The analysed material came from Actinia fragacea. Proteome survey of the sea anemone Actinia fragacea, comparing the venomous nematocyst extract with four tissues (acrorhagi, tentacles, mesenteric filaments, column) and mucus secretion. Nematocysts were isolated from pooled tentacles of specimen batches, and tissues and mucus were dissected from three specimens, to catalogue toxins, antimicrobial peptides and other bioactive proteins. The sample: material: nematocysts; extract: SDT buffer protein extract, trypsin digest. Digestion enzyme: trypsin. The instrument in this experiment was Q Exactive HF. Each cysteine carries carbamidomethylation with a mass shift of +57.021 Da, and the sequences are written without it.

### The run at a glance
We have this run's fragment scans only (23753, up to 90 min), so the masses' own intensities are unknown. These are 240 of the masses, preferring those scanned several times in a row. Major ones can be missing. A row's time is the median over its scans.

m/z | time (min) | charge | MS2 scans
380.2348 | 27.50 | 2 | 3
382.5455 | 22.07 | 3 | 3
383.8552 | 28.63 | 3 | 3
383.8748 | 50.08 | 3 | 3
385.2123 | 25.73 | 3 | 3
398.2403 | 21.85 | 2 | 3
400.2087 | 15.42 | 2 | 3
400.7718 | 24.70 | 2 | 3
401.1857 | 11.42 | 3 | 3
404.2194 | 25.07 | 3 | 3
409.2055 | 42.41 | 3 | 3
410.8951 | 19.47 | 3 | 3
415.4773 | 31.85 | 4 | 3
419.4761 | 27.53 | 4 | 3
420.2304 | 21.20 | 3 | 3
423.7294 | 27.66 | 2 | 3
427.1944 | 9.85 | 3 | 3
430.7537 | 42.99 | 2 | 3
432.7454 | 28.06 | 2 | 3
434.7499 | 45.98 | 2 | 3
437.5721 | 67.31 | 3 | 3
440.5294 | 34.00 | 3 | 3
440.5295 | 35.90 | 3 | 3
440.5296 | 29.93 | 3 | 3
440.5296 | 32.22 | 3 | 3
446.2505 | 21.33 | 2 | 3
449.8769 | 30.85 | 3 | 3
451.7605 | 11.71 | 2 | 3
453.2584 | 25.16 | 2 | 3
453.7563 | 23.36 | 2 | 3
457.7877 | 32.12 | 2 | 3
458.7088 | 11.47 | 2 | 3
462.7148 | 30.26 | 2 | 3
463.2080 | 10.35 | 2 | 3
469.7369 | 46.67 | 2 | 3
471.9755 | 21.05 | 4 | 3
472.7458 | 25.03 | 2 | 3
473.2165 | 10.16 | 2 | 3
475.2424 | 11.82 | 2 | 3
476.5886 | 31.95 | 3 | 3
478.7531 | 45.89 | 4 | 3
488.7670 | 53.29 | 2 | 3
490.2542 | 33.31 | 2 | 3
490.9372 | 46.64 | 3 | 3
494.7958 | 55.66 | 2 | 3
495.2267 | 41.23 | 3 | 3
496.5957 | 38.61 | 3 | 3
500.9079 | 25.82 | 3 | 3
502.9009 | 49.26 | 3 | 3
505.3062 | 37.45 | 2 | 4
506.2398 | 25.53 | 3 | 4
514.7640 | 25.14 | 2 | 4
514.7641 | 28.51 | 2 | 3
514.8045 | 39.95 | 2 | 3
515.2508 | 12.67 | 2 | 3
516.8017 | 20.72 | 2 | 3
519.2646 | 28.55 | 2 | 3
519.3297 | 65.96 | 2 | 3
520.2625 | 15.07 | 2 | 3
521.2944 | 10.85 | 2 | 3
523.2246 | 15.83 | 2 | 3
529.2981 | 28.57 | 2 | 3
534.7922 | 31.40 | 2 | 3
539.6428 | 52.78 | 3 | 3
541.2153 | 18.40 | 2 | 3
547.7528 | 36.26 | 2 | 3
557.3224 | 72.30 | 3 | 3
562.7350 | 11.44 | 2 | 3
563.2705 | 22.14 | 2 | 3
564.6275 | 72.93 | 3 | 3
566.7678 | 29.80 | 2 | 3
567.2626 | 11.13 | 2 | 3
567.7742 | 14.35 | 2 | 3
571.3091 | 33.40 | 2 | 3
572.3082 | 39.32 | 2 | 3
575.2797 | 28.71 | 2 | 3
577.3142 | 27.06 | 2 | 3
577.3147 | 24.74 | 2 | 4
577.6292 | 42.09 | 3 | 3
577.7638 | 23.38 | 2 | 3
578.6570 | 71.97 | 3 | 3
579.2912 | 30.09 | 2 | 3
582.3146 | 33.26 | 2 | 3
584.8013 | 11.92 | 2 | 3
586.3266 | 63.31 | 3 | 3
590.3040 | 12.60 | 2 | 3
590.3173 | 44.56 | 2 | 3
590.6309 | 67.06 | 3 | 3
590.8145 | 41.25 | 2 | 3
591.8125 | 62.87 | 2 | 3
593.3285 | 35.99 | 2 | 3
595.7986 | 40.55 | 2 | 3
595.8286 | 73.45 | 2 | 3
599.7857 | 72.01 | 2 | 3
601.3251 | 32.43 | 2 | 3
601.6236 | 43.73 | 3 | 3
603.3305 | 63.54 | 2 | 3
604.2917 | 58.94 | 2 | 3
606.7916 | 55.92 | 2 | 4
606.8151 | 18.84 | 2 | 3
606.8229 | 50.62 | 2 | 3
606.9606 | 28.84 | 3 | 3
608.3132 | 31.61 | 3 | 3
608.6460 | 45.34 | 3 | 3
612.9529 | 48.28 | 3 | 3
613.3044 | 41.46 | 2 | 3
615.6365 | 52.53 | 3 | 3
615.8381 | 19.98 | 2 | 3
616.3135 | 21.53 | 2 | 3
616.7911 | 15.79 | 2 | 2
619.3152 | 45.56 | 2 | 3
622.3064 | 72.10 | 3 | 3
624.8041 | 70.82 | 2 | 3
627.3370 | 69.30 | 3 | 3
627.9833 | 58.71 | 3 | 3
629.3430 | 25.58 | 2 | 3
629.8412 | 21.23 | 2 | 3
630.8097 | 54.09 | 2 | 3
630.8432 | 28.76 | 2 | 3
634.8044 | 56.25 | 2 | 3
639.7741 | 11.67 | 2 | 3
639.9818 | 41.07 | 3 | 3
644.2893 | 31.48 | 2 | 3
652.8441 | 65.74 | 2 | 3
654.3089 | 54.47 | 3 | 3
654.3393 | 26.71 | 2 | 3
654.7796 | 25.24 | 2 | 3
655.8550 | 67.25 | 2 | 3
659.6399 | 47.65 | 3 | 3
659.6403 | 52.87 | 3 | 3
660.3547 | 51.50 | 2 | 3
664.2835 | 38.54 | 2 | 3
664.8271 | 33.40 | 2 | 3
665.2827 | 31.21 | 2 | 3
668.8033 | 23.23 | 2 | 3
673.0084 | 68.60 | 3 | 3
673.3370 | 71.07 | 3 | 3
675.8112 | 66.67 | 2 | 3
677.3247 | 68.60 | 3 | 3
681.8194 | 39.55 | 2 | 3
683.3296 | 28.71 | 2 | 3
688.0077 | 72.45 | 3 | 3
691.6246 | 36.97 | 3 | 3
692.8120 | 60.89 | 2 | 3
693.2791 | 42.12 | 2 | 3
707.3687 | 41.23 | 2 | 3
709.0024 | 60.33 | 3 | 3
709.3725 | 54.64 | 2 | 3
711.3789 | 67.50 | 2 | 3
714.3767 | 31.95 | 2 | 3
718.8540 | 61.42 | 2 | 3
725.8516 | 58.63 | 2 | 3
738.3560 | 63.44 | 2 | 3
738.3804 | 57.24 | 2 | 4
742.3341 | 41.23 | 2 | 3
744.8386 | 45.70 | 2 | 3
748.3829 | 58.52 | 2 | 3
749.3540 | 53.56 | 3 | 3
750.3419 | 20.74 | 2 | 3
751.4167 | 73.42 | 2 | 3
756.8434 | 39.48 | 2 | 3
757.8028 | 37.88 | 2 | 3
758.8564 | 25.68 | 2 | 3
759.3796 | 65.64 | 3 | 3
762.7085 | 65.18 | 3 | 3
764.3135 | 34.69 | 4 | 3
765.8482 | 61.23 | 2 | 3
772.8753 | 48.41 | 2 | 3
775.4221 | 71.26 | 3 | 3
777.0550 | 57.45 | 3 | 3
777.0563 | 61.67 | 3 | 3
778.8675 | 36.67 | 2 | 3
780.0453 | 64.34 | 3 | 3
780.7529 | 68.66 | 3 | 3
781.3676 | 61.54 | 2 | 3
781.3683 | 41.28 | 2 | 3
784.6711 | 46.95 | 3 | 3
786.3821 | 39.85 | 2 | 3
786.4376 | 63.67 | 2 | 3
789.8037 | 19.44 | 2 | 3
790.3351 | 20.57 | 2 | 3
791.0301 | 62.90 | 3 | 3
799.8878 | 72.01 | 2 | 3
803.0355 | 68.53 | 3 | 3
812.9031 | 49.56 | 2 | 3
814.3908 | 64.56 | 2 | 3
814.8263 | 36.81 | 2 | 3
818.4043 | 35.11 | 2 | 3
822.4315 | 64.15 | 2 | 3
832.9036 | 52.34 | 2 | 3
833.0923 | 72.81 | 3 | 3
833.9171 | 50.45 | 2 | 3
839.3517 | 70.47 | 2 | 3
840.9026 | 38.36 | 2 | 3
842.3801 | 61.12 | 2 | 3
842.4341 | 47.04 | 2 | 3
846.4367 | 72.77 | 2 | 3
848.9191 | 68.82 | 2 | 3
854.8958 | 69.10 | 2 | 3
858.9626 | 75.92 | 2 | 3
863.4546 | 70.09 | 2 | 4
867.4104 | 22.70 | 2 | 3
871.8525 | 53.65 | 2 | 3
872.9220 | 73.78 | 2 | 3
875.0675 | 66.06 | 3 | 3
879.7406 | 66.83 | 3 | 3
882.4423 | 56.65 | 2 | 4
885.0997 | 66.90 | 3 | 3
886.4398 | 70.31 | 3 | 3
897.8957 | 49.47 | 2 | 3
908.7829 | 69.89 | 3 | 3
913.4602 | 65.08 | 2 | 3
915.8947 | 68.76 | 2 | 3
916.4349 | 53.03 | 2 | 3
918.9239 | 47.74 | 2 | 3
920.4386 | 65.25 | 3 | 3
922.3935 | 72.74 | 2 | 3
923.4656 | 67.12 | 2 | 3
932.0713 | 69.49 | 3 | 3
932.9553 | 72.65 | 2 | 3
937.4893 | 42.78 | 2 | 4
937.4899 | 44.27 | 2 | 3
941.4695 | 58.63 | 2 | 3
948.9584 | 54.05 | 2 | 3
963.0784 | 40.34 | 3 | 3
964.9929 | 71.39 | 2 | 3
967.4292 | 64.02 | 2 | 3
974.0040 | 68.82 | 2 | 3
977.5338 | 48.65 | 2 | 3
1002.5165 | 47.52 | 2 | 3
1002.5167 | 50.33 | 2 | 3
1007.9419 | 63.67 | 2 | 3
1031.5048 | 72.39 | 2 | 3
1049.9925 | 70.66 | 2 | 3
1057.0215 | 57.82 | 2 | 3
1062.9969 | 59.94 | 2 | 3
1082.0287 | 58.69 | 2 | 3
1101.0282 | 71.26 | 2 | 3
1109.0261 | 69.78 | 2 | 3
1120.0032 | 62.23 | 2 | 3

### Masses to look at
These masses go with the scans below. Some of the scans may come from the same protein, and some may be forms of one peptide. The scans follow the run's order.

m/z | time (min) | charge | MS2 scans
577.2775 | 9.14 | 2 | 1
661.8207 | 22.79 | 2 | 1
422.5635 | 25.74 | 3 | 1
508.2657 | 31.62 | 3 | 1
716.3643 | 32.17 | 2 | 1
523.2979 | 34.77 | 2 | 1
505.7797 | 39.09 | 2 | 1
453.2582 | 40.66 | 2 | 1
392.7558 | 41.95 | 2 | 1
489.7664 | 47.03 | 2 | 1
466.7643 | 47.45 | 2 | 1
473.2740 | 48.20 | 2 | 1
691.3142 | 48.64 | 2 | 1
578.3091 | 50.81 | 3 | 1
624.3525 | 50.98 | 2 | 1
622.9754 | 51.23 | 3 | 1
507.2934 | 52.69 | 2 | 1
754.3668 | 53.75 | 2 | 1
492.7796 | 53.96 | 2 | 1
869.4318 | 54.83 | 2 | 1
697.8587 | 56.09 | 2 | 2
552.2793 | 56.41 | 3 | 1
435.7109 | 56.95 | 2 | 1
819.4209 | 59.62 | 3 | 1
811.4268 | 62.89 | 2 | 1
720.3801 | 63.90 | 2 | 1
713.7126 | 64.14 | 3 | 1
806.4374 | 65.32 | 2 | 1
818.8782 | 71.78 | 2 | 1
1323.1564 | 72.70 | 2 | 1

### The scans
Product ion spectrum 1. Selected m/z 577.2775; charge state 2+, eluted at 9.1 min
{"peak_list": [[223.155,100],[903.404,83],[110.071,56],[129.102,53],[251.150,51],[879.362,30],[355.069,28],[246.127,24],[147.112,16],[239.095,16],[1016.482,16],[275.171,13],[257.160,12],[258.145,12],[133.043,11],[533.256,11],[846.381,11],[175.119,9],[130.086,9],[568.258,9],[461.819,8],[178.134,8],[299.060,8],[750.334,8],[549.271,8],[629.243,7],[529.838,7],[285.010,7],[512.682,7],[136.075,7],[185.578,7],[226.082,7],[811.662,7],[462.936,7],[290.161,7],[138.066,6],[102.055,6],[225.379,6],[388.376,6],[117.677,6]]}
Interpretation: HIGPSEEEQK (prob. 0.99)
Source protein: Glycine cleavage system P protein (LOC116297113, A0A6P8I0T1, Actinia tenebrosa)
Ions assigned:
102.06 E immonium
110.07 H immonium
129.10 y1-H2O
130.09 y1-NH3
147.11 y1
223.16 a2
251.15 b2
257.16 y2-H2O
258.15 y2-NH3
275.17 y2
290.16 b3-H2O
533.26 y4
750.33 b7
846.38 y7
903.40 y8
1016.48 y9

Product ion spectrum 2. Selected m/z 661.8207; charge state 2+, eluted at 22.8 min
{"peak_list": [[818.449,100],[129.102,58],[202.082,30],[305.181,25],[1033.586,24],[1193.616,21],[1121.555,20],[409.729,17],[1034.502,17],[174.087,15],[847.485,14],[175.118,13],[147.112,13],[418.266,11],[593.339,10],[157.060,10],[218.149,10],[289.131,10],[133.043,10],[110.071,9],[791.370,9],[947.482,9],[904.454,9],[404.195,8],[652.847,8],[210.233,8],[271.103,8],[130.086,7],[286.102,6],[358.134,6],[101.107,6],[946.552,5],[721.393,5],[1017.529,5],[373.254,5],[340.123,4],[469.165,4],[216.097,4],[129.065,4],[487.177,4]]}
Interpretation: NSSSEPQGYVVR (prob. 0.99)
Source protein: Vigilin-like (LOC116290901, A0A6P8HFY0, Actinia tenebrosa)
Ions assigned:
174.09 a2
175.12 y1
202.08 b2
271.10 b3-H2O
358.13 b4-H2O
373.25 y3
409.73 y7 2+
487.18 b5-H2O
593.34 y5
721.39 y6
818.45 y7
1121.56 y10

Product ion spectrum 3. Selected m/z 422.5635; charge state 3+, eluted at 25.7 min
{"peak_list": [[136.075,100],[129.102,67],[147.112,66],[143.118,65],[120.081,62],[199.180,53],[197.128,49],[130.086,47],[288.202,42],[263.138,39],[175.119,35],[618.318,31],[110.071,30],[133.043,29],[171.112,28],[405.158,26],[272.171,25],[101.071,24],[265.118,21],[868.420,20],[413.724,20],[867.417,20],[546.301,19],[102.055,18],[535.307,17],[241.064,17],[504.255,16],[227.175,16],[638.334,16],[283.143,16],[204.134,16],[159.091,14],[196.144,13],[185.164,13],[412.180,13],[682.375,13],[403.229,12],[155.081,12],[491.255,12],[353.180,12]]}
Interpretation: QLQVNHGGWVK (prob. 0.60)
Source protein: Serine/threonine-protein kinase 25-like isoform X1 (LOC116299589, A0A6P8I6D4, Actinia tenebrosa), if the peptide is right
Ions assigned:
101.07 a1
110.07 H immonium
129.10 y1-H2O
130.09 y1-NH3
147.11 y1
159.09 W immonium
353.18 b3-NH3
504.26 y9-NH3 2+
546.30 y5

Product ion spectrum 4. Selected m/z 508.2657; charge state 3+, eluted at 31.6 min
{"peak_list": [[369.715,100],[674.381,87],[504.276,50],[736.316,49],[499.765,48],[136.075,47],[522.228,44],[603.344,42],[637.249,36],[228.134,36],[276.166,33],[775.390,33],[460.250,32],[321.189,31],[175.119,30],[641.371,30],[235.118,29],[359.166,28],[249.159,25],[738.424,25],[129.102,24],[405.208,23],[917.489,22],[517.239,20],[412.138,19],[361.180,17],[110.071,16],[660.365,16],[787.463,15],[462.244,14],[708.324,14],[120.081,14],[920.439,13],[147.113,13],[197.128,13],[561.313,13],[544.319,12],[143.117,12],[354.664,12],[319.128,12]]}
Interpretation: NCHPQVIAVVETR (prob. 0.99)
Source protein: Glycine cleavage system P protein (LOC116297113, A0A6P8I0T1, Actinia tenebrosa)
Ions assigned:
110.07 H immonium
175.12 y1
276.17 y2
319.13 b5 2+
405.21 y3
412.14 b3
462.24 internal-HPQV
504.28 y4
603.34 y5
637.25 b5
674.38 y6
708.32 a6
736.32 b6
787.46 y7
920.44 b8

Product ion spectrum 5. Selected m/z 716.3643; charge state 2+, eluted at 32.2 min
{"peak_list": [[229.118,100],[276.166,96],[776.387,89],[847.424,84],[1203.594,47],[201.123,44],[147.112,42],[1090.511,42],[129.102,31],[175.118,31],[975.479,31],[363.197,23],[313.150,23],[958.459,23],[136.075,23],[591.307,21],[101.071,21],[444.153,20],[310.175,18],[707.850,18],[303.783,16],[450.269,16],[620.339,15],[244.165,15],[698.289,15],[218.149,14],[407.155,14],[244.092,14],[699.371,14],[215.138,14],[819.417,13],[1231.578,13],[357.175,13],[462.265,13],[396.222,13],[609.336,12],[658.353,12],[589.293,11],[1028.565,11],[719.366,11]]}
Interpretation: VELDQAGQEVTSR (prob. 0.90)
Source protein: Hemicentin-2-like (LOC116307467, A0A6P8J9T6, Actinia tenebrosa)
Ions assigned:
101.07 Q immonium
175.12 y1
201.12 a2
229.12 b2
244.09 internal-DQ
357.18 internal-LDQ
363.20 y3
462.27 y4
591.31 y5
719.37 y6
776.39 y7
847.42 y8
958.46 y9-NH3
975.48 y9
1090.51 y10
1203.59 y11

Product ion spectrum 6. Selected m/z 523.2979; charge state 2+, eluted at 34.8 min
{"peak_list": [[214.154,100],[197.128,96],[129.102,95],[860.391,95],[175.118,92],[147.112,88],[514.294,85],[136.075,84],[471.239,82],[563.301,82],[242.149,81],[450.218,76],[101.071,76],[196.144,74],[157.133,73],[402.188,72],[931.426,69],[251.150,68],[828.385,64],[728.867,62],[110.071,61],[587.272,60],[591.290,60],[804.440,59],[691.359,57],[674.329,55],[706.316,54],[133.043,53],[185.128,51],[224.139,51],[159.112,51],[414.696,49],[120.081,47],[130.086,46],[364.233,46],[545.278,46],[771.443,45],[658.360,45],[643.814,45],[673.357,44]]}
Interpretation: QLLQLSSEK (prob. 0.99)
Source protein: Vigilin-like (LOC116290901, A0A6P8HFY0, Actinia tenebrosa)
Ions assigned:
101.07 a1
129.10 y1-H2O
130.09 y1-NH3
147.11 y1
214.15 a2
224.14 b2-H2O
242.15 b2
450.22 y4
514.29 p-H2O 2+
563.30 y5
674.33 y6-NH3
691.36 y6
804.44 y7

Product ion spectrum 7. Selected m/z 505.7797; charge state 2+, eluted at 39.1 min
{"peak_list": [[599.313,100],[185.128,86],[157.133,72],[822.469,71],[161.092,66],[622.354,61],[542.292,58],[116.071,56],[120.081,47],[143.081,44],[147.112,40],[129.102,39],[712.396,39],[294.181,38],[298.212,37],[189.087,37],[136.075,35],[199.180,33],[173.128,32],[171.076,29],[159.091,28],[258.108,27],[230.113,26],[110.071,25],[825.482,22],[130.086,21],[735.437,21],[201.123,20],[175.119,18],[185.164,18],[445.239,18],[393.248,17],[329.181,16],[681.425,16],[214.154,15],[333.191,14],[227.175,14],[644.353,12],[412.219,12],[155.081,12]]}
Interpretation: STSITQVFK (prob. 0.99)
Source protein: Vigilin-like (LOC116290901, A0A6P8HFY0, Actinia tenebrosa)
Ions assigned:
120.08 F immonium
129.10 y1-H2O
130.09 y1-NH3
147.11 y1
161.09 a2
171.08 b2-H2O
189.09 b2
258.11 b3-H2O
294.18 y2
329.18 internal-TQV
393.25 y3
622.35 y5
735.44 y6
822.47 y7

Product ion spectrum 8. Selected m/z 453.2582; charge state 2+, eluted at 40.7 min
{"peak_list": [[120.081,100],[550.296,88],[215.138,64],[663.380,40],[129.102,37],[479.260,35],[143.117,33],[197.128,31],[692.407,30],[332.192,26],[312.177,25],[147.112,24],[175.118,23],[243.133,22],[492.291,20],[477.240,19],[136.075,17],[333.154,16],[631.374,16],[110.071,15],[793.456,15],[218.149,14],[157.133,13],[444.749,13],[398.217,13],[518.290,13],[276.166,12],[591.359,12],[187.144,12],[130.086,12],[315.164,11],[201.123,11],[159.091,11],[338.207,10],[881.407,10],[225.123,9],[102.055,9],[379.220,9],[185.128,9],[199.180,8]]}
Interpretation: ELIAFNAK (prob. 0.90)
Source protein: Aminopeptidase (LOC116295370, A0A6P8I2F1, Actinia tenebrosa)
Ions assigned:
102.06 a1
120.08 F immonium
129.10 y1-H2O
130.09 y1-NH3
147.11 y1
157.13 internal-IA-CO
185.13 internal-IA
201.12 y2-NH3
215.14 a2
218.15 y2
225.12 b2-H2O
243.13 b2
315.16 y3-NH3
332.19 y3
333.15 internal-AFN
338.21 b3-H2O
479.26 y4
550.30 y5
663.38 y6

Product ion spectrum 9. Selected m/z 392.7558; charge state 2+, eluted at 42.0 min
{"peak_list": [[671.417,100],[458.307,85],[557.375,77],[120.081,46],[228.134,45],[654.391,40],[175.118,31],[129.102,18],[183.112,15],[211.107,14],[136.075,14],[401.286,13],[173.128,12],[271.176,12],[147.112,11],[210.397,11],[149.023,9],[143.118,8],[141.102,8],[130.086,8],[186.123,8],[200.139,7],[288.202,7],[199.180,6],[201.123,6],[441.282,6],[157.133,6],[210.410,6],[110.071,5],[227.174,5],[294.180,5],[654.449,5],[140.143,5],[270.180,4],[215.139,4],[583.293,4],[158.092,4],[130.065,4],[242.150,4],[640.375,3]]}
Interpretation: INVGLLR (prob. 0.99)
Source protein: Vacuolar protein sorting-associated protein 33A-like (LOC116294063, A0A6P8HQR9, Actinia tenebrosa)
Ions assigned:
158.09 y1-NH3
175.12 y1
199.18 internal-LL-CO
200.14 a2
211.11 b2-NH3
227.17 internal-LL
228.13 b2
270.18 internal-VGL
271.18 y2-NH3
288.20 y2
401.29 y3
441.28 y4-NH3
458.31 y4
557.38 y5
654.39 y6-NH3
671.42 y6

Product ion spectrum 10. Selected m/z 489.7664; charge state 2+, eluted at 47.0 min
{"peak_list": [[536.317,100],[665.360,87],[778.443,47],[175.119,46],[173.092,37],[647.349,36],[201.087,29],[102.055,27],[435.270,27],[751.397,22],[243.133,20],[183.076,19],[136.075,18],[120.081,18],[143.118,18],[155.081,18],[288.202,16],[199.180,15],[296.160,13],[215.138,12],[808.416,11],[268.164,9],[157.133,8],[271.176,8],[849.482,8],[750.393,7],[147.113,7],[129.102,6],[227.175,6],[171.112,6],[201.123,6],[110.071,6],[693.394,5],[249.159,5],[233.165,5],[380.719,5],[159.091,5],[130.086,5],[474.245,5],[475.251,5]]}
Interpretation: EALETFIR (prob. 0.99)
Source protein: Vigilin-like (LOC116290901, A0A6P8HFY0, Actinia tenebrosa)
Ions assigned:
102.06 a1
120.08 F immonium
173.09 a2
175.12 y1
183.08 b2-H2O
201.09 b2
215.14 internal-LE-CO
243.13 internal-LE
271.18 y2-NH3
288.20 y2
296.16 b3-H2O
380.72 y6-H2O 2+
435.27 y3
536.32 y4
647.35 y5-H2O
665.36 y5
778.44 y6
849.48 y7

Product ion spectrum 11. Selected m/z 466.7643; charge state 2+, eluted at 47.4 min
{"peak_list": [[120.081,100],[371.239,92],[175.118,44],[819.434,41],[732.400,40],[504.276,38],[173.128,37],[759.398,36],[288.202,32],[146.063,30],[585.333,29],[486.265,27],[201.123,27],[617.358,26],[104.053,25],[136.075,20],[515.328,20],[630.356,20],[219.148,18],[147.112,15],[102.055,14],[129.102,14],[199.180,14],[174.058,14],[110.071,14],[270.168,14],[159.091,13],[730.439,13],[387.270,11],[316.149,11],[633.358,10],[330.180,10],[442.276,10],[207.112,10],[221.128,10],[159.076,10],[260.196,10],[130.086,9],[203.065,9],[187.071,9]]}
Interpretation: LSFVDPVR (prob. 0.99)
Source protein: Zinc finger FYVE domain-containing protein 21-like (LOC116302819, A0A6P8IMJ7, Actinia tenebrosa)
Ions assigned:
120.08 F immonium
173.13 a2
175.12 y1
201.12 b2
330.18 b3-H2O
371.24 y3
486.27 y4
585.33 y5
732.40 y6
819.43 y7

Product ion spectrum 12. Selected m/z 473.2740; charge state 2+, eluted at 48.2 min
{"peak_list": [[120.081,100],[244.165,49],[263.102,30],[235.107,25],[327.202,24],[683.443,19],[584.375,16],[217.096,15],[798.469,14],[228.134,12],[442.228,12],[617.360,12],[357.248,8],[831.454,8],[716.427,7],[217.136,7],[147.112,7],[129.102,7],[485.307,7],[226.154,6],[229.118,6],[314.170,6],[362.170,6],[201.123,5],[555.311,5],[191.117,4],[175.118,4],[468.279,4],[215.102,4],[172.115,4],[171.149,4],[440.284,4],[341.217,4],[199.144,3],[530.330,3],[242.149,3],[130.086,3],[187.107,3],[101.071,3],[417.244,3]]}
Interpretation: FDVVQIPK (prob. 0.99)
Source protein: Serine/threonine-protein kinase 25-like isoform X1 (LOC116299589, A0A6P8I6D4, Actinia tenebrosa)
Ions assigned:
101.07 Q immonium
120.08 F immonium
129.10 y1-H2O
130.09 y1-NH3
147.11 y1
171.15 internal-VV-CO
187.11 internal-DV-CO
199.14 internal-VV
215.10 internal-DV
226.15 y2-H2O
228.13 internal-VQ
235.11 a2
242.15 internal-QI
244.17 y2
263.10 b2
314.17 internal-DVV
327.20 internal-VVQ
341.22 internal-VQI
357.25 y3
362.17 b3
440.28 internal-VVQI
442.23 internal-DVVQ
468.28 y4-NH3
485.31 y4
584.38 y5
683.44 y6
798.47 y7

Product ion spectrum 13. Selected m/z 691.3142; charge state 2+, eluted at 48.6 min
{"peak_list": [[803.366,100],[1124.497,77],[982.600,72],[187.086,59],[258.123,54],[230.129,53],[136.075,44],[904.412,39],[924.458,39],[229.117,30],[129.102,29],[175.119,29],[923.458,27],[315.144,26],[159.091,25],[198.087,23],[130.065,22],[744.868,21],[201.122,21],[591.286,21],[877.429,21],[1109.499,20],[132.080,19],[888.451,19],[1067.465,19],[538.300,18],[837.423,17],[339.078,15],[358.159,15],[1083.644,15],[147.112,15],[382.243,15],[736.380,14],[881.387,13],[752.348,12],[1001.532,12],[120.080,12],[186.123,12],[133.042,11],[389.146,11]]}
Interpretation: AWGYTPDGNWSK (prob. 0.99)
Source protein: NADH dehydrogenase [ubiquinone] 1 beta subcomplex subunit 10 (LOC116289525, A0A6P8H9V8, Actinia tenebrosa)
Ions assigned:
129.10 y1-H2O
136.08 Y immonium
147.11 y1
159.09 W immonium
230.13 a2
258.12 b2
315.14 b3
591.29 y5
803.37 y7
904.41 y8
1124.50 y10

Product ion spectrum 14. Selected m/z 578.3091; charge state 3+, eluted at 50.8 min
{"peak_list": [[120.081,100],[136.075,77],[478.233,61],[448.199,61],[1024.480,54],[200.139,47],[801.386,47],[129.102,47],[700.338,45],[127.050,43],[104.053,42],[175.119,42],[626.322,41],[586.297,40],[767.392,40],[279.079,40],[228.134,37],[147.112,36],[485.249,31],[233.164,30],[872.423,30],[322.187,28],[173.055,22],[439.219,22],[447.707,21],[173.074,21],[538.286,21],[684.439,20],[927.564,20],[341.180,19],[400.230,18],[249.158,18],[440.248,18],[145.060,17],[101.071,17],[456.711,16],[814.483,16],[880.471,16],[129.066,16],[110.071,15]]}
Interpretation: GDPDKLGVALTQVYEK (prob. 0.90)
Source protein: Vigilin-like (LOC116290901, A0A6P8HFY0, Actinia tenebrosa)
Ions assigned:
101.07 Q immonium
129.10 y1-H2O
136.08 Y immonium
145.06 a2
147.11 y1
173.06 b2
228.13 internal-GVA
341.18 internal-PDK
439.22 y3
538.29 y4
767.39 y6
880.47 y7

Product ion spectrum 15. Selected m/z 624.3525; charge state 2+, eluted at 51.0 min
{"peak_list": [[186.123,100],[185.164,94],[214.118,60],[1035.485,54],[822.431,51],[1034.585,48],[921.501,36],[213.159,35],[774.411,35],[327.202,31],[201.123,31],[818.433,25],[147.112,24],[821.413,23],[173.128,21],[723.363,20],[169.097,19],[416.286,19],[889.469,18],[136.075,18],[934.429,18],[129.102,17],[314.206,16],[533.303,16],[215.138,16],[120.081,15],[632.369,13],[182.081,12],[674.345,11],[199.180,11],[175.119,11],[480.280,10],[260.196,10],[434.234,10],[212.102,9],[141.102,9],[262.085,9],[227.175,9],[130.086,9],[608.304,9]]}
Interpretation: NVLVVNESFVK (prob. 0.99)
Source protein: Tyrosine-protein kinase (LOC116302664, A0A6P8ILN3, Actinia tenebrosa)
Ions assigned:
120.08 F immonium
129.10 y1-H2O
130.09 y1-NH3
147.11 y1
186.12 a2
214.12 b2
327.20 b3
480.28 y4
723.36 y6
822.43 y7
921.50 y8
1034.59 y9
Probably co-isolated: VITCGWDGVIK/2 at m/z 624.33, with b2 213.16, y2 260.20, b3 314.21, y4 416.29, y7 774.41, y9 1035.49

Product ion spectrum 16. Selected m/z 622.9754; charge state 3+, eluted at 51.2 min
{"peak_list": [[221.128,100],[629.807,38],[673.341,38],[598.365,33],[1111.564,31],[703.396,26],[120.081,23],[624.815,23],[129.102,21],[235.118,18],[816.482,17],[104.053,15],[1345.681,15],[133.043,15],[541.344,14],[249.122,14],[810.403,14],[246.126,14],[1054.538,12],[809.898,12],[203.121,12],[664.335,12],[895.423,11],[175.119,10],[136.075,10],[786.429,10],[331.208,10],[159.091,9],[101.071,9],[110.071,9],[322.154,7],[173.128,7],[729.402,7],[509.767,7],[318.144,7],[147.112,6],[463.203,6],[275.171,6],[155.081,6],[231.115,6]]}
Interpretation: TFCIPHGGGGPGMGPIGVR (prob. 0.99)
Source protein: Glycine cleavage system P protein (LOC116297113, A0A6P8I0T1, Actinia tenebrosa)
Ions assigned:
104.05 M immonium
110.07 H immonium
120.08 F immonium
133.04 C(cam) immonium
155.08 internal-GP
175.12 y1
221.13 a2
231.12 b2-H2O
235.12 internal-PH
249.12 b2
331.21 y3
463.20 internal-PHGGGG
541.34 y5
598.37 y6
624.82 y14 2+
673.34 y15 2+
729.40 y7
786.43 y8
809.90 y17 2+
810.40 y17 2+ isotope
1054.54 y12
1111.56 y13
1345.68 y15

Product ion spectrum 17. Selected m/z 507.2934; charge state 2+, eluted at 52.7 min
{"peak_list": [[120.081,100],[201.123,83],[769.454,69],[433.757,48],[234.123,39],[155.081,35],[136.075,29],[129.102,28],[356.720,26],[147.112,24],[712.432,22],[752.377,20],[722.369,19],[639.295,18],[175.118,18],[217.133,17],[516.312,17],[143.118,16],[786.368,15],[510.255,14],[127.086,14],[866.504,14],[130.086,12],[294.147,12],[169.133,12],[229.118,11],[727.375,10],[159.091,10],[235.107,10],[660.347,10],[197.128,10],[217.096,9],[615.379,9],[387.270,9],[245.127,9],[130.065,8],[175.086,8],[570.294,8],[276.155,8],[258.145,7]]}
Interpretation: FPGPVELVR (prob. 0.99)
Source protein: Tyrosine-protein kinase (LOC116302664, A0A6P8ILN3, Actinia tenebrosa)
Ions assigned:
120.08 F immonium
127.09 internal-PG-CO
155.08 internal-PG
169.13 internal-PV-CO
175.12 y1
197.13 internal-PV
201.12 internal-VE-CO
217.13 a2
229.12 internal-VE
245.13 b2
356.72 y6 2+
387.27 y3
433.76 y8 2+
516.31 y4
615.38 y5
712.43 y6
769.45 y7
866.50 y8

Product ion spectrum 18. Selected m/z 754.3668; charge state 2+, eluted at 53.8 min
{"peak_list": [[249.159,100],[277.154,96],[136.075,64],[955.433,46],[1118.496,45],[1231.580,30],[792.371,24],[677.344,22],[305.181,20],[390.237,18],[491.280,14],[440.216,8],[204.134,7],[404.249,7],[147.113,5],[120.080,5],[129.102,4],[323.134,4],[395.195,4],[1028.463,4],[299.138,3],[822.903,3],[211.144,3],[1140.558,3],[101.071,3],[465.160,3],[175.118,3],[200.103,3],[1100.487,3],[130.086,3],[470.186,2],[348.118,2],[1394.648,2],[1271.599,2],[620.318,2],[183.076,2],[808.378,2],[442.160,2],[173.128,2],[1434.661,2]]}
Interpretation: LYLYYDGESVTGK (prob. 0.99)
Source protein: Vacuolar protein sorting-associated protein 26B-like (LOC116307867, A0A6P8J275, Actinia tenebrosa)
Ions assigned:
129.10 y1-H2O
130.09 y1-NH3
136.08 Y immonium
147.11 y1
204.13 y2
249.16 a2
277.15 b2
305.18 y3
390.24 b3
404.25 y4
440.22 internal-YLY
442.16 internal-YYD
465.16 internal-YDGE
491.28 y5
620.32 y6
677.34 y7
792.37 y8
955.43 y9
1100.49 y10-H2O
1118.50 y10
1231.58 y11
1394.65 y12

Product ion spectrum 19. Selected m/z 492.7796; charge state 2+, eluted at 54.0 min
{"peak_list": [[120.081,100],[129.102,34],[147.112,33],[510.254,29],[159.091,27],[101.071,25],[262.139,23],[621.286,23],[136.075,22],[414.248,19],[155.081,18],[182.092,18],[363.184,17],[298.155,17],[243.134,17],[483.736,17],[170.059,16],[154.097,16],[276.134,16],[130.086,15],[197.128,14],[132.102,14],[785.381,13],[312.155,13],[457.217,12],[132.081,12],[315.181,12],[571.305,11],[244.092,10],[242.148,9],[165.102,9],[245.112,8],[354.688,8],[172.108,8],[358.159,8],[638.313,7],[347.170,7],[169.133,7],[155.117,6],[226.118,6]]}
Interpretation: WKVPVDQL (prob. 0.90)
Source protein: NADH dehydrogenase [ubiquinone] 1 beta subcomplex subunit 10 (LOC116289525, A0A6P8H9V8, Actinia tenebrosa)
Ions assigned:
101.07 Q immonium
132.10 y1
159.09 W immonium
242.15 y2-H2O
243.13 y2-NH3
298.16 b2-NH3
315.18 b2
354.69 b6-NH3 2+
358.16 y3-NH3
414.25 b3
571.31 y5

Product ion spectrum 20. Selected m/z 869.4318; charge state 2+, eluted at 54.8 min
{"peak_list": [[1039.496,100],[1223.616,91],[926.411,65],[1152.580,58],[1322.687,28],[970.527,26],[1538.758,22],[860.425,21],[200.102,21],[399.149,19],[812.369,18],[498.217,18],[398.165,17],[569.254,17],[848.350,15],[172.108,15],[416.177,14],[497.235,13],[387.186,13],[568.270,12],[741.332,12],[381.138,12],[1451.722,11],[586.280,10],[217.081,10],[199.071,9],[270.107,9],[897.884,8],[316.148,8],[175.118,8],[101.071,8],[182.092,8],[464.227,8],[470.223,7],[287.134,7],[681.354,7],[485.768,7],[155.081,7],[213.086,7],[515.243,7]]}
Interpretation: QASEVAILNANYMASR (prob. 0.99)
Source protein: Glycine cleavage system P protein (LOC116297113, A0A6P8I0T1, Actinia tenebrosa)
Ions assigned:
101.07 a1
172.11 a2
175.12 y1
182.09 b2-H2O
199.07 internal-SE-H2O
200.10 b2
217.08 internal-SE
270.11 b3-NH3
287.13 b3
316.15 internal-SEV
387.19 internal-ASEV
398.17 b4-H2O
399.15 b4-NH3
416.18 b4
464.23 y4
497.24 b5-H2O
498.22 b5-NH3
515.24 b5
568.27 b6-H2O
569.25 b6-NH3
586.28 b6
681.35 b7-H2O
741.33 y6
812.37 y7
860.43 p-H2O 2+
926.41 y8
1039.50 y9
1152.58 y10
1223.62 y11
1322.69 y12
1451.72 y13
1538.76 y14

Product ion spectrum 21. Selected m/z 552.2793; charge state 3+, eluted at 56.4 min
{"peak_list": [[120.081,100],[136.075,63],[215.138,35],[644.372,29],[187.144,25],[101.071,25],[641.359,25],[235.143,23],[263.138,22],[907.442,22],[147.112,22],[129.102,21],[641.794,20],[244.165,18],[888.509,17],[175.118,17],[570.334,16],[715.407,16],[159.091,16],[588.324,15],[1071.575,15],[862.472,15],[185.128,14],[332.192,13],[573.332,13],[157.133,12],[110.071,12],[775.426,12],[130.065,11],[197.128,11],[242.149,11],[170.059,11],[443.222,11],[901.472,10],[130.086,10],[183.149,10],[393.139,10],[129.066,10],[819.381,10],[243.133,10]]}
Interpretation: EIIQTYGFDHLYR (prob. 0.90)
Source protein: Vacuolar protein sorting-associated protein 33A-like (LOC116294063, A0A6P8HQR9, Actinia tenebrosa)
Ions assigned:
101.07 Q immonium
110.07 H immonium
120.08 F immonium
136.08 Y immonium
175.12 y1
215.14 a2
243.13 b2
588.32 y4
641.79 y10-NH3 2+
907.44 y7

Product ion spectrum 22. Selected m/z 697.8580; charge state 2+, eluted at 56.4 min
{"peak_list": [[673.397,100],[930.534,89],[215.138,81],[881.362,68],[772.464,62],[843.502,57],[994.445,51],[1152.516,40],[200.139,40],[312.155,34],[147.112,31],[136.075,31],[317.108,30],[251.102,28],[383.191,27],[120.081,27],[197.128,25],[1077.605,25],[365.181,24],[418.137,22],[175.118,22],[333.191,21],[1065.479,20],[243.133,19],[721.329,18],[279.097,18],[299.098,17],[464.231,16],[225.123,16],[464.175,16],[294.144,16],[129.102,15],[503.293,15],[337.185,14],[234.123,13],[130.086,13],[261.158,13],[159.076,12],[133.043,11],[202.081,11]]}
Interpretation: DSNFSAVGLQLSR via the M+1 peak (prob. 0.99)
Source protein: Vacuolar protein sorting-associated protein 33A-like (LOC116294063, A0A6P8HQR9, Actinia tenebrosa)
Ions assigned:
120.08 F immonium
175.12 y1
299.10 b3-H2O
317.11 b3
464.18 b4
503.29 y4
673.40 y6
772.46 y7
843.50 y8
930.53 y9
1077.61 y10

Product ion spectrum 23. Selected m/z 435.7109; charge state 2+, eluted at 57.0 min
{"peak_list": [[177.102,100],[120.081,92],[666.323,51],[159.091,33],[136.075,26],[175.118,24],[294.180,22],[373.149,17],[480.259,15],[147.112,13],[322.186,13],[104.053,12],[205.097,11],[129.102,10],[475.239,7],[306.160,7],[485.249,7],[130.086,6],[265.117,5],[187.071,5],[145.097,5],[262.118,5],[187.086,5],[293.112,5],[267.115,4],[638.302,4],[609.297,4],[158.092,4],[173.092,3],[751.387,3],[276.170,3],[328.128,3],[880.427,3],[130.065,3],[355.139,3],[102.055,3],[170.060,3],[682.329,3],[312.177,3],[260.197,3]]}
Interpretation: GFGEWFK (prob. 0.99)
Source protein: Deoxynucleoside triphosphate triphosphohydrolase SAMHD1-like (LOC116299490, A0A6P8IA25, Actinia tenebrosa)
Ions assigned:
102.06 E immonium
120.08 F immonium
129.10 y1-H2O
130.09 y1-NH3
147.11 y1
159.09 W immonium
177.10 a2
187.07 internal-GE
187.09 b2-H2O
205.10 b2
262.12 b3
276.17 y2-H2O
294.18 y2
373.15 b4-H2O
480.26 y3
609.30 y4
666.32 y5

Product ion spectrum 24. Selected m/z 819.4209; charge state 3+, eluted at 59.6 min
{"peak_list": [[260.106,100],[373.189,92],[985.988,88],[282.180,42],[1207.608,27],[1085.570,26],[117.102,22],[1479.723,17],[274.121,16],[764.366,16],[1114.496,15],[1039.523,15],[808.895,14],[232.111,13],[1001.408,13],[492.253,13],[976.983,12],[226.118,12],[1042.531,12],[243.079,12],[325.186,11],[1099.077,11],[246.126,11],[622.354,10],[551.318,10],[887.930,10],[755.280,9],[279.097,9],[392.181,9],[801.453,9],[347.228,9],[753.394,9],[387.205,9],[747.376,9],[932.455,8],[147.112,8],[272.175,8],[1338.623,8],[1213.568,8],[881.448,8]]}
Interpretation: VCLIPVSAHGTNPASAQMAGFTVK (prob. 0.99)
Source protein: Glycine cleavage system P protein (LOC116297113, A0A6P8I0T1, Actinia tenebrosa)
Ions assigned:
147.11 y1
232.11 a2
246.13 internal-CL-CO
260.11 b2
274.12 internal-CL
347.23 y3
373.19 b3
387.21 internal-CLI
492.25 internal-PVSAH
551.32 y5
622.35 y6
753.39 y7
808.90 y16 2+
881.45 y8
887.93 y18 2+
976.98 y20-H2O 2+
985.99 y20 2+
1039.52 y10
1042.53 y21 2+
1099.08 y22 2+
1207.61 y12
1479.72 y15

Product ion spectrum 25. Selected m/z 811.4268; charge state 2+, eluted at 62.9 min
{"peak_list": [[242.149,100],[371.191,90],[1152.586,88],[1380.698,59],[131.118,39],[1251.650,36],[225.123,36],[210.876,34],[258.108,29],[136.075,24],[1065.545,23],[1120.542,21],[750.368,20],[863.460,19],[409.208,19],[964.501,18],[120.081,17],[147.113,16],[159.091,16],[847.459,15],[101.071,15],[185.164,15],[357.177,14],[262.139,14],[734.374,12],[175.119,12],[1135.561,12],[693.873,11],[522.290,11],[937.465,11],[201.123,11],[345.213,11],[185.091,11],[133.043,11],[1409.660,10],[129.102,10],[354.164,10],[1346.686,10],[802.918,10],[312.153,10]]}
Interpretation: IQEVSTTLNNIFDK (prob. 0.99)
Source protein: Serine/threonine-protein kinase 25-like isoform X1 (LOC116299589, A0A6P8I6D4, Actinia tenebrosa)
Ions assigned:
101.07 Q immonium
120.08 F immonium
129.10 y1-H2O
147.11 y1
225.12 b2-NH3
242.15 b2
258.11 internal-QE
262.14 y2
354.16 b3-NH3
357.18 internal-QEV
371.19 b3
409.21 y3
522.29 y4
750.37 y6
863.46 y7
964.50 y8
1065.55 y9
1135.56 y10-NH3
1152.59 y10
1251.65 y11
1380.70 y12

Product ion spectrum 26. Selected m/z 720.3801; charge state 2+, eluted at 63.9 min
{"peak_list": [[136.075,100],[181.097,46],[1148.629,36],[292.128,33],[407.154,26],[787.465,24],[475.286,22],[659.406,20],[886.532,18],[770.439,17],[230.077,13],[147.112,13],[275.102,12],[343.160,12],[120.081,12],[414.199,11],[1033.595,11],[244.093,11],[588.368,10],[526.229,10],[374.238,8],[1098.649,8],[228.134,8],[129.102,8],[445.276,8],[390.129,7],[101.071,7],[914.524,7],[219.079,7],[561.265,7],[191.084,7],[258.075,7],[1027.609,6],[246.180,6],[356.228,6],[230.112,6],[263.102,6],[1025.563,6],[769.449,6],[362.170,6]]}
Interpretation: YQDFVQALTQVK (prob. 0.99)
Source protein: Calmodulin-A-like (LOC116300015, A0A6P8I7T9, Actinia tenebrosa)
Ions assigned:
101.07 Q immonium
120.08 F immonium
129.10 y1-H2O
136.08 Y immonium
147.11 y1
228.13 internal-VQ
230.11 internal-TQ
244.09 internal-QD
246.18 y2
263.10 internal-DF
275.10 b2-NH3
292.13 b2
356.23 y3-H2O
362.17 internal-DFV
374.24 y3
390.13 b3-NH3
407.15 b3
475.29 y4
588.37 y5
659.41 y6
769.45 y7-H2O
770.44 y7-NH3
787.47 y7
886.53 y8
1033.60 y9
1148.63 y10

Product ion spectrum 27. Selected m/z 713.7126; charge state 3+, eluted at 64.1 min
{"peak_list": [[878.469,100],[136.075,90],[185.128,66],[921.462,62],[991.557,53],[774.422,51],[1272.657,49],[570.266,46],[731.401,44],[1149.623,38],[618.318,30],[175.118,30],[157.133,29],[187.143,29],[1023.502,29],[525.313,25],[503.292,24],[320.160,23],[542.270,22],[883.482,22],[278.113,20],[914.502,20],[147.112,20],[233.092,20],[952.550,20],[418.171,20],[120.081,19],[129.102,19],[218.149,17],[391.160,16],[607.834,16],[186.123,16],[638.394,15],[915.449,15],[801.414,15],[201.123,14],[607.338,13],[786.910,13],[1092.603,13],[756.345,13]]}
Interpretation: LAIPSTFHPFISGPNNDIAK (prob. 0.90)
Source protein: Vigilin-like (LOC116290901, A0A6P8HFY0, Actinia tenebrosa)
Ions assigned:
120.08 F immonium
129.10 y1-H2O
147.11 y1
157.13 a2
185.13 b2
201.12 y2-NH3
218.15 y2
570.27 internal-PSTFH
915.45 y9
921.46 y17 2+
1272.66 y12

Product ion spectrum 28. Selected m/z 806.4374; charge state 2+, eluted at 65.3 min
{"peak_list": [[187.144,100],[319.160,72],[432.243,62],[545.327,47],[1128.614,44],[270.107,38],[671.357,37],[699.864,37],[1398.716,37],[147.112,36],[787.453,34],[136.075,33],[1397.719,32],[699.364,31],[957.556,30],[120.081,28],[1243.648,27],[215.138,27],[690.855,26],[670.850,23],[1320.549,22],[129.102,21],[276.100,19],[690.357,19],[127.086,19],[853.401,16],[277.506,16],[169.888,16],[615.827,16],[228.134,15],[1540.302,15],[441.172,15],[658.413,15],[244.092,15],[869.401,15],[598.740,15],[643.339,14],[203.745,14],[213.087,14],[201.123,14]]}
Interpretation: TLGPDGNGIEIIIGDK (prob. 0.99)
Source protein: Glycine cleavage system P protein (LOC116297113, A0A6P8I0T1, Actinia tenebrosa)
Ions assigned:
129.10 y1-H2O
147.11 y1
187.14 a2
213.09 internal-PD
215.14 b2
270.11 internal-GPD
319.16 y3
432.24 y4
441.17 internal-PDGNG
545.33 y5
658.41 y6
670.85 y13 2+
671.36 y13 2+ isotope
690.36 y14-H2O 2+
690.86 y14-NH3 2+
699.36 y14 2+
699.86 y14 2+ isotope
787.45 y7
957.56 y9
1128.61 y11
1243.65 y12
1397.72 y14
1398.72 y14 isotope

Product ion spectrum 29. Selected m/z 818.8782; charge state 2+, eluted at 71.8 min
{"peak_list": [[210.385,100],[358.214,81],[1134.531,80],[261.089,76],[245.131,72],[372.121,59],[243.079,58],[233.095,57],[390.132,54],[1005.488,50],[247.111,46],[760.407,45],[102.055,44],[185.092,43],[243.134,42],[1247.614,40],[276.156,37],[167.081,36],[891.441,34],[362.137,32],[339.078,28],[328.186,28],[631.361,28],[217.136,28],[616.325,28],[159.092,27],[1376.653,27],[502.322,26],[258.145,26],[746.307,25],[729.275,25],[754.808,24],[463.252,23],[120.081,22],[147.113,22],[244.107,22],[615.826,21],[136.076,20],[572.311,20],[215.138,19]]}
Interpretation: EMELENMEELIEK (prob. 0.99)
Source protein: Glycine cleavage system P protein (LOC116297113, A0A6P8I0T1, Actinia tenebrosa)
Ions assigned:
102.06 a1
147.11 y1
215.14 internal-EL-CO
233.10 a2
243.08 b2-H2O
243.13 internal-EL
258.15 y2-H2O
261.09 b2
276.16 y2
362.14 a3
372.12 b3-H2O
390.13 b3
502.32 y4
631.36 y5
729.28 b6-NH3
746.31 b6
760.41 y6
891.44 y7
1005.49 y8
1134.53 y9
1247.61 y10
1376.65 y11

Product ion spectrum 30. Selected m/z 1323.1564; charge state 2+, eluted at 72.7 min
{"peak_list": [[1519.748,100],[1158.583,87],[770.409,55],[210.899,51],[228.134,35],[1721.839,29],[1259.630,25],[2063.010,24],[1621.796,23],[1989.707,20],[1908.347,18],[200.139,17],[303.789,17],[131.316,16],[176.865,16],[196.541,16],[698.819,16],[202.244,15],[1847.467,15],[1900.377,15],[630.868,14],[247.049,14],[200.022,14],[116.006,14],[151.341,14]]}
Interpretation: NILENPGWTTPYTPYQPELAQGR (prob. 0.90)
Source protein: Glycine cleavage system P protein (LOC116297113, A0A6P8I0T1, Actinia tenebrosa)
Ions assigned:
200.14 a2
228.13 b2
770.41 y7
1158.58 y10
1259.63 y11
1519.75 y13
1721.84 y15

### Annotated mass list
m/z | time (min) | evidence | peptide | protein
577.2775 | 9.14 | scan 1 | HIGPSEEEQK | Glycine cleavage system P protein (A0A6P8I0T1)
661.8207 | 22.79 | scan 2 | NSSSEPQGYVVR | Vigilin-like (A0A6P8HFY0)
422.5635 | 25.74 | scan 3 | QLQVNHGGWVK (uncertain) | Serine/threonine-protein kinase 25-like isoform X1 (A0A6P8I6D4), if the peptide is right
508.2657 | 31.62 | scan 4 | NCHPQVIAVVETR | Glycine cleavage system P protein (A0A6P8I0T1)
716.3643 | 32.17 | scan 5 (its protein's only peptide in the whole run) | VELDQAGQEVTSR | Hemicentin-2-like (A0A6P8J9T6) (rests on one peptide)
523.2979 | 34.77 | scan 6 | QLLQLSSEK | Vigilin-like (A0A6P8HFY0)
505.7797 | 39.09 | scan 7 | STSITQVFK | Vigilin-like (A0A6P8HFY0)
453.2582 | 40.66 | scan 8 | ELIAFNAK | Aminopeptidase (A0A6P8I2F1)
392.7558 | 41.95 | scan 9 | INVGLLR | Vacuolar protein sorting-associated protein 33A-like (A0A6P8HQR9)
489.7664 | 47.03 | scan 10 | EALETFIR | Vigilin-like (A0A6P8HFY0)
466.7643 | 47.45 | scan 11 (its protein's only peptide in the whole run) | LSFVDPVR | Zinc finger FYVE domain-containing protein 21-like (A0A6P8IMJ7) (rests on one peptide)
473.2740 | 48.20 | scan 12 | FDVVQIPK | Serine/threonine-protein kinase 25-like isoform X1 (A0A6P8I6D4)
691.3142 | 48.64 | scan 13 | AWGYTPDGNWSK | NADH dehydrogenase [ubiquinone] 1 beta subcomplex subunit 10 (A0A6P8H9V8)
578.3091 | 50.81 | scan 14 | GDPDKLGVALTQVYEK | Vigilin-like (A0A6P8HFY0)
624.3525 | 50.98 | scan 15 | NVLVVNESFVK | Tyrosine-protein kinase (A0A6P8ILN3)
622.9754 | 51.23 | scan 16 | TFCIPHGGGGPGMGPIGVR | Glycine cleavage system P protein (A0A6P8I0T1)
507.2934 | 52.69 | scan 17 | FPGPVELVR | Tyrosine-protein kinase (A0A6P8ILN3)
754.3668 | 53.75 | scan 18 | LYLYYDGESVTGK | Vacuolar protein sorting-associated protein 26B-like (A0A6P8J275)
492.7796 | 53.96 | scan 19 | WKVPVDQL | NADH dehydrogenase [ubiquinone] 1 beta subcomplex subunit 10 (A0A6P8H9V8)
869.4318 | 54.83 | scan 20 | QASEVAILNANYMASR | Glycine cleavage system P protein (A0A6P8I0T1)
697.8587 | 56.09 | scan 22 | DSNFSAVGLQLSR via the M+1 peak | Vacuolar protein sorting-associated protein 33A-like (A0A6P8HQR9)
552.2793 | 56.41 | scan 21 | EIIQTYGFDHLYR | Vacuolar protein sorting-associated protein 33A-like (A0A6P8HQR9)
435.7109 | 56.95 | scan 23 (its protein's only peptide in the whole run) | GFGEWFK | Deoxynucleoside triphosphate triphosphohydrolase SAMHD1-like (A0A6P8IA25) (rests on one peptide)
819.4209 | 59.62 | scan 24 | VCLIPVSAHGTNPASAQMAGFTVK | Glycine cleavage system P protein (A0A6P8I0T1)
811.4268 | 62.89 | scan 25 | IQEVSTTLNNIFDK | Serine/threonine-protein kinase 25-like isoform X1 (A0A6P8I6D4)
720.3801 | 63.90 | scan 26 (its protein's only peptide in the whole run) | YQDFVQALTQVK | Calmodulin-A-like (A0A6P8I7T9) (rests on one peptide)
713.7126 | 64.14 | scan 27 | LAIPSTFHPFISGPNNDIAK | Vigilin-like (A0A6P8HFY0)
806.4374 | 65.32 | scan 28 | TLGPDGNGIEIIIGDK | Glycine cleavage system P protein (A0A6P8I0T1)
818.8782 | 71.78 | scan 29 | EMELENMEELIEK | Glycine cleavage system P protein (A0A6P8I0T1)
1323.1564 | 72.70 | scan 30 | NILENPGWTTPYTPYQPELAQGR | Glycine cleavage system P protein (A0A6P8I0T1)

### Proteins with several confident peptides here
- Scans 1, 4, 16, 20, 24, 28, 29 and 30: 8 peptides of Glycine cleavage system P protein (LOC116297113, A0A6P8I0T1, Actinia tenebrosa). These scans cover residues 63-72, 77-89, 146-168, 220-232, 235-250, 649-672, 761-779 and 836-851 of its 1024 residues.
- Scans 2, 6, 7, 10, 14 and 27: 6 peptides of Vigilin-like (LOC116290901, A0A6P8HFY0, Actinia tenebrosa). These scans cover residues 87-95, 240-259, 358-373, 435-442, 728-736 and 1222-1233 of its 1288 residues.
- Scans 9, 21 and 22: 3 peptides of Vacuolar protein sorting-associated protein 33A-like (LOC116294063, A0A6P8HQR9, Actinia tenebrosa). These scans cover residues 19-25, 309-321 and 439-451 of its 619 residues.
- Scans 12 and 25: 2 peptides of Serine/threonine-protein kinase 25-like isoform X1 (LOC116299589, A0A6P8I6D4, Actinia tenebrosa). These scans cover residues 289-302 and 496-503 of its 653 residues. Scan 3 may belong here too.
- Scans 13 and 19: 2 peptides of NADH dehydrogenase [ubiquinone] 1 beta subcomplex subunit 10 (LOC116289525, A0A6P8H9V8, Actinia tenebrosa). These scans cover residues 87-106 of its 106 residues.
- Scans 15 and 17: 2 peptides of Tyrosine-protein kinase (LOC116302664, A0A6P8ILN3, Actinia tenebrosa). These scans cover residues 77-85 and 495-505 of its 631 residues.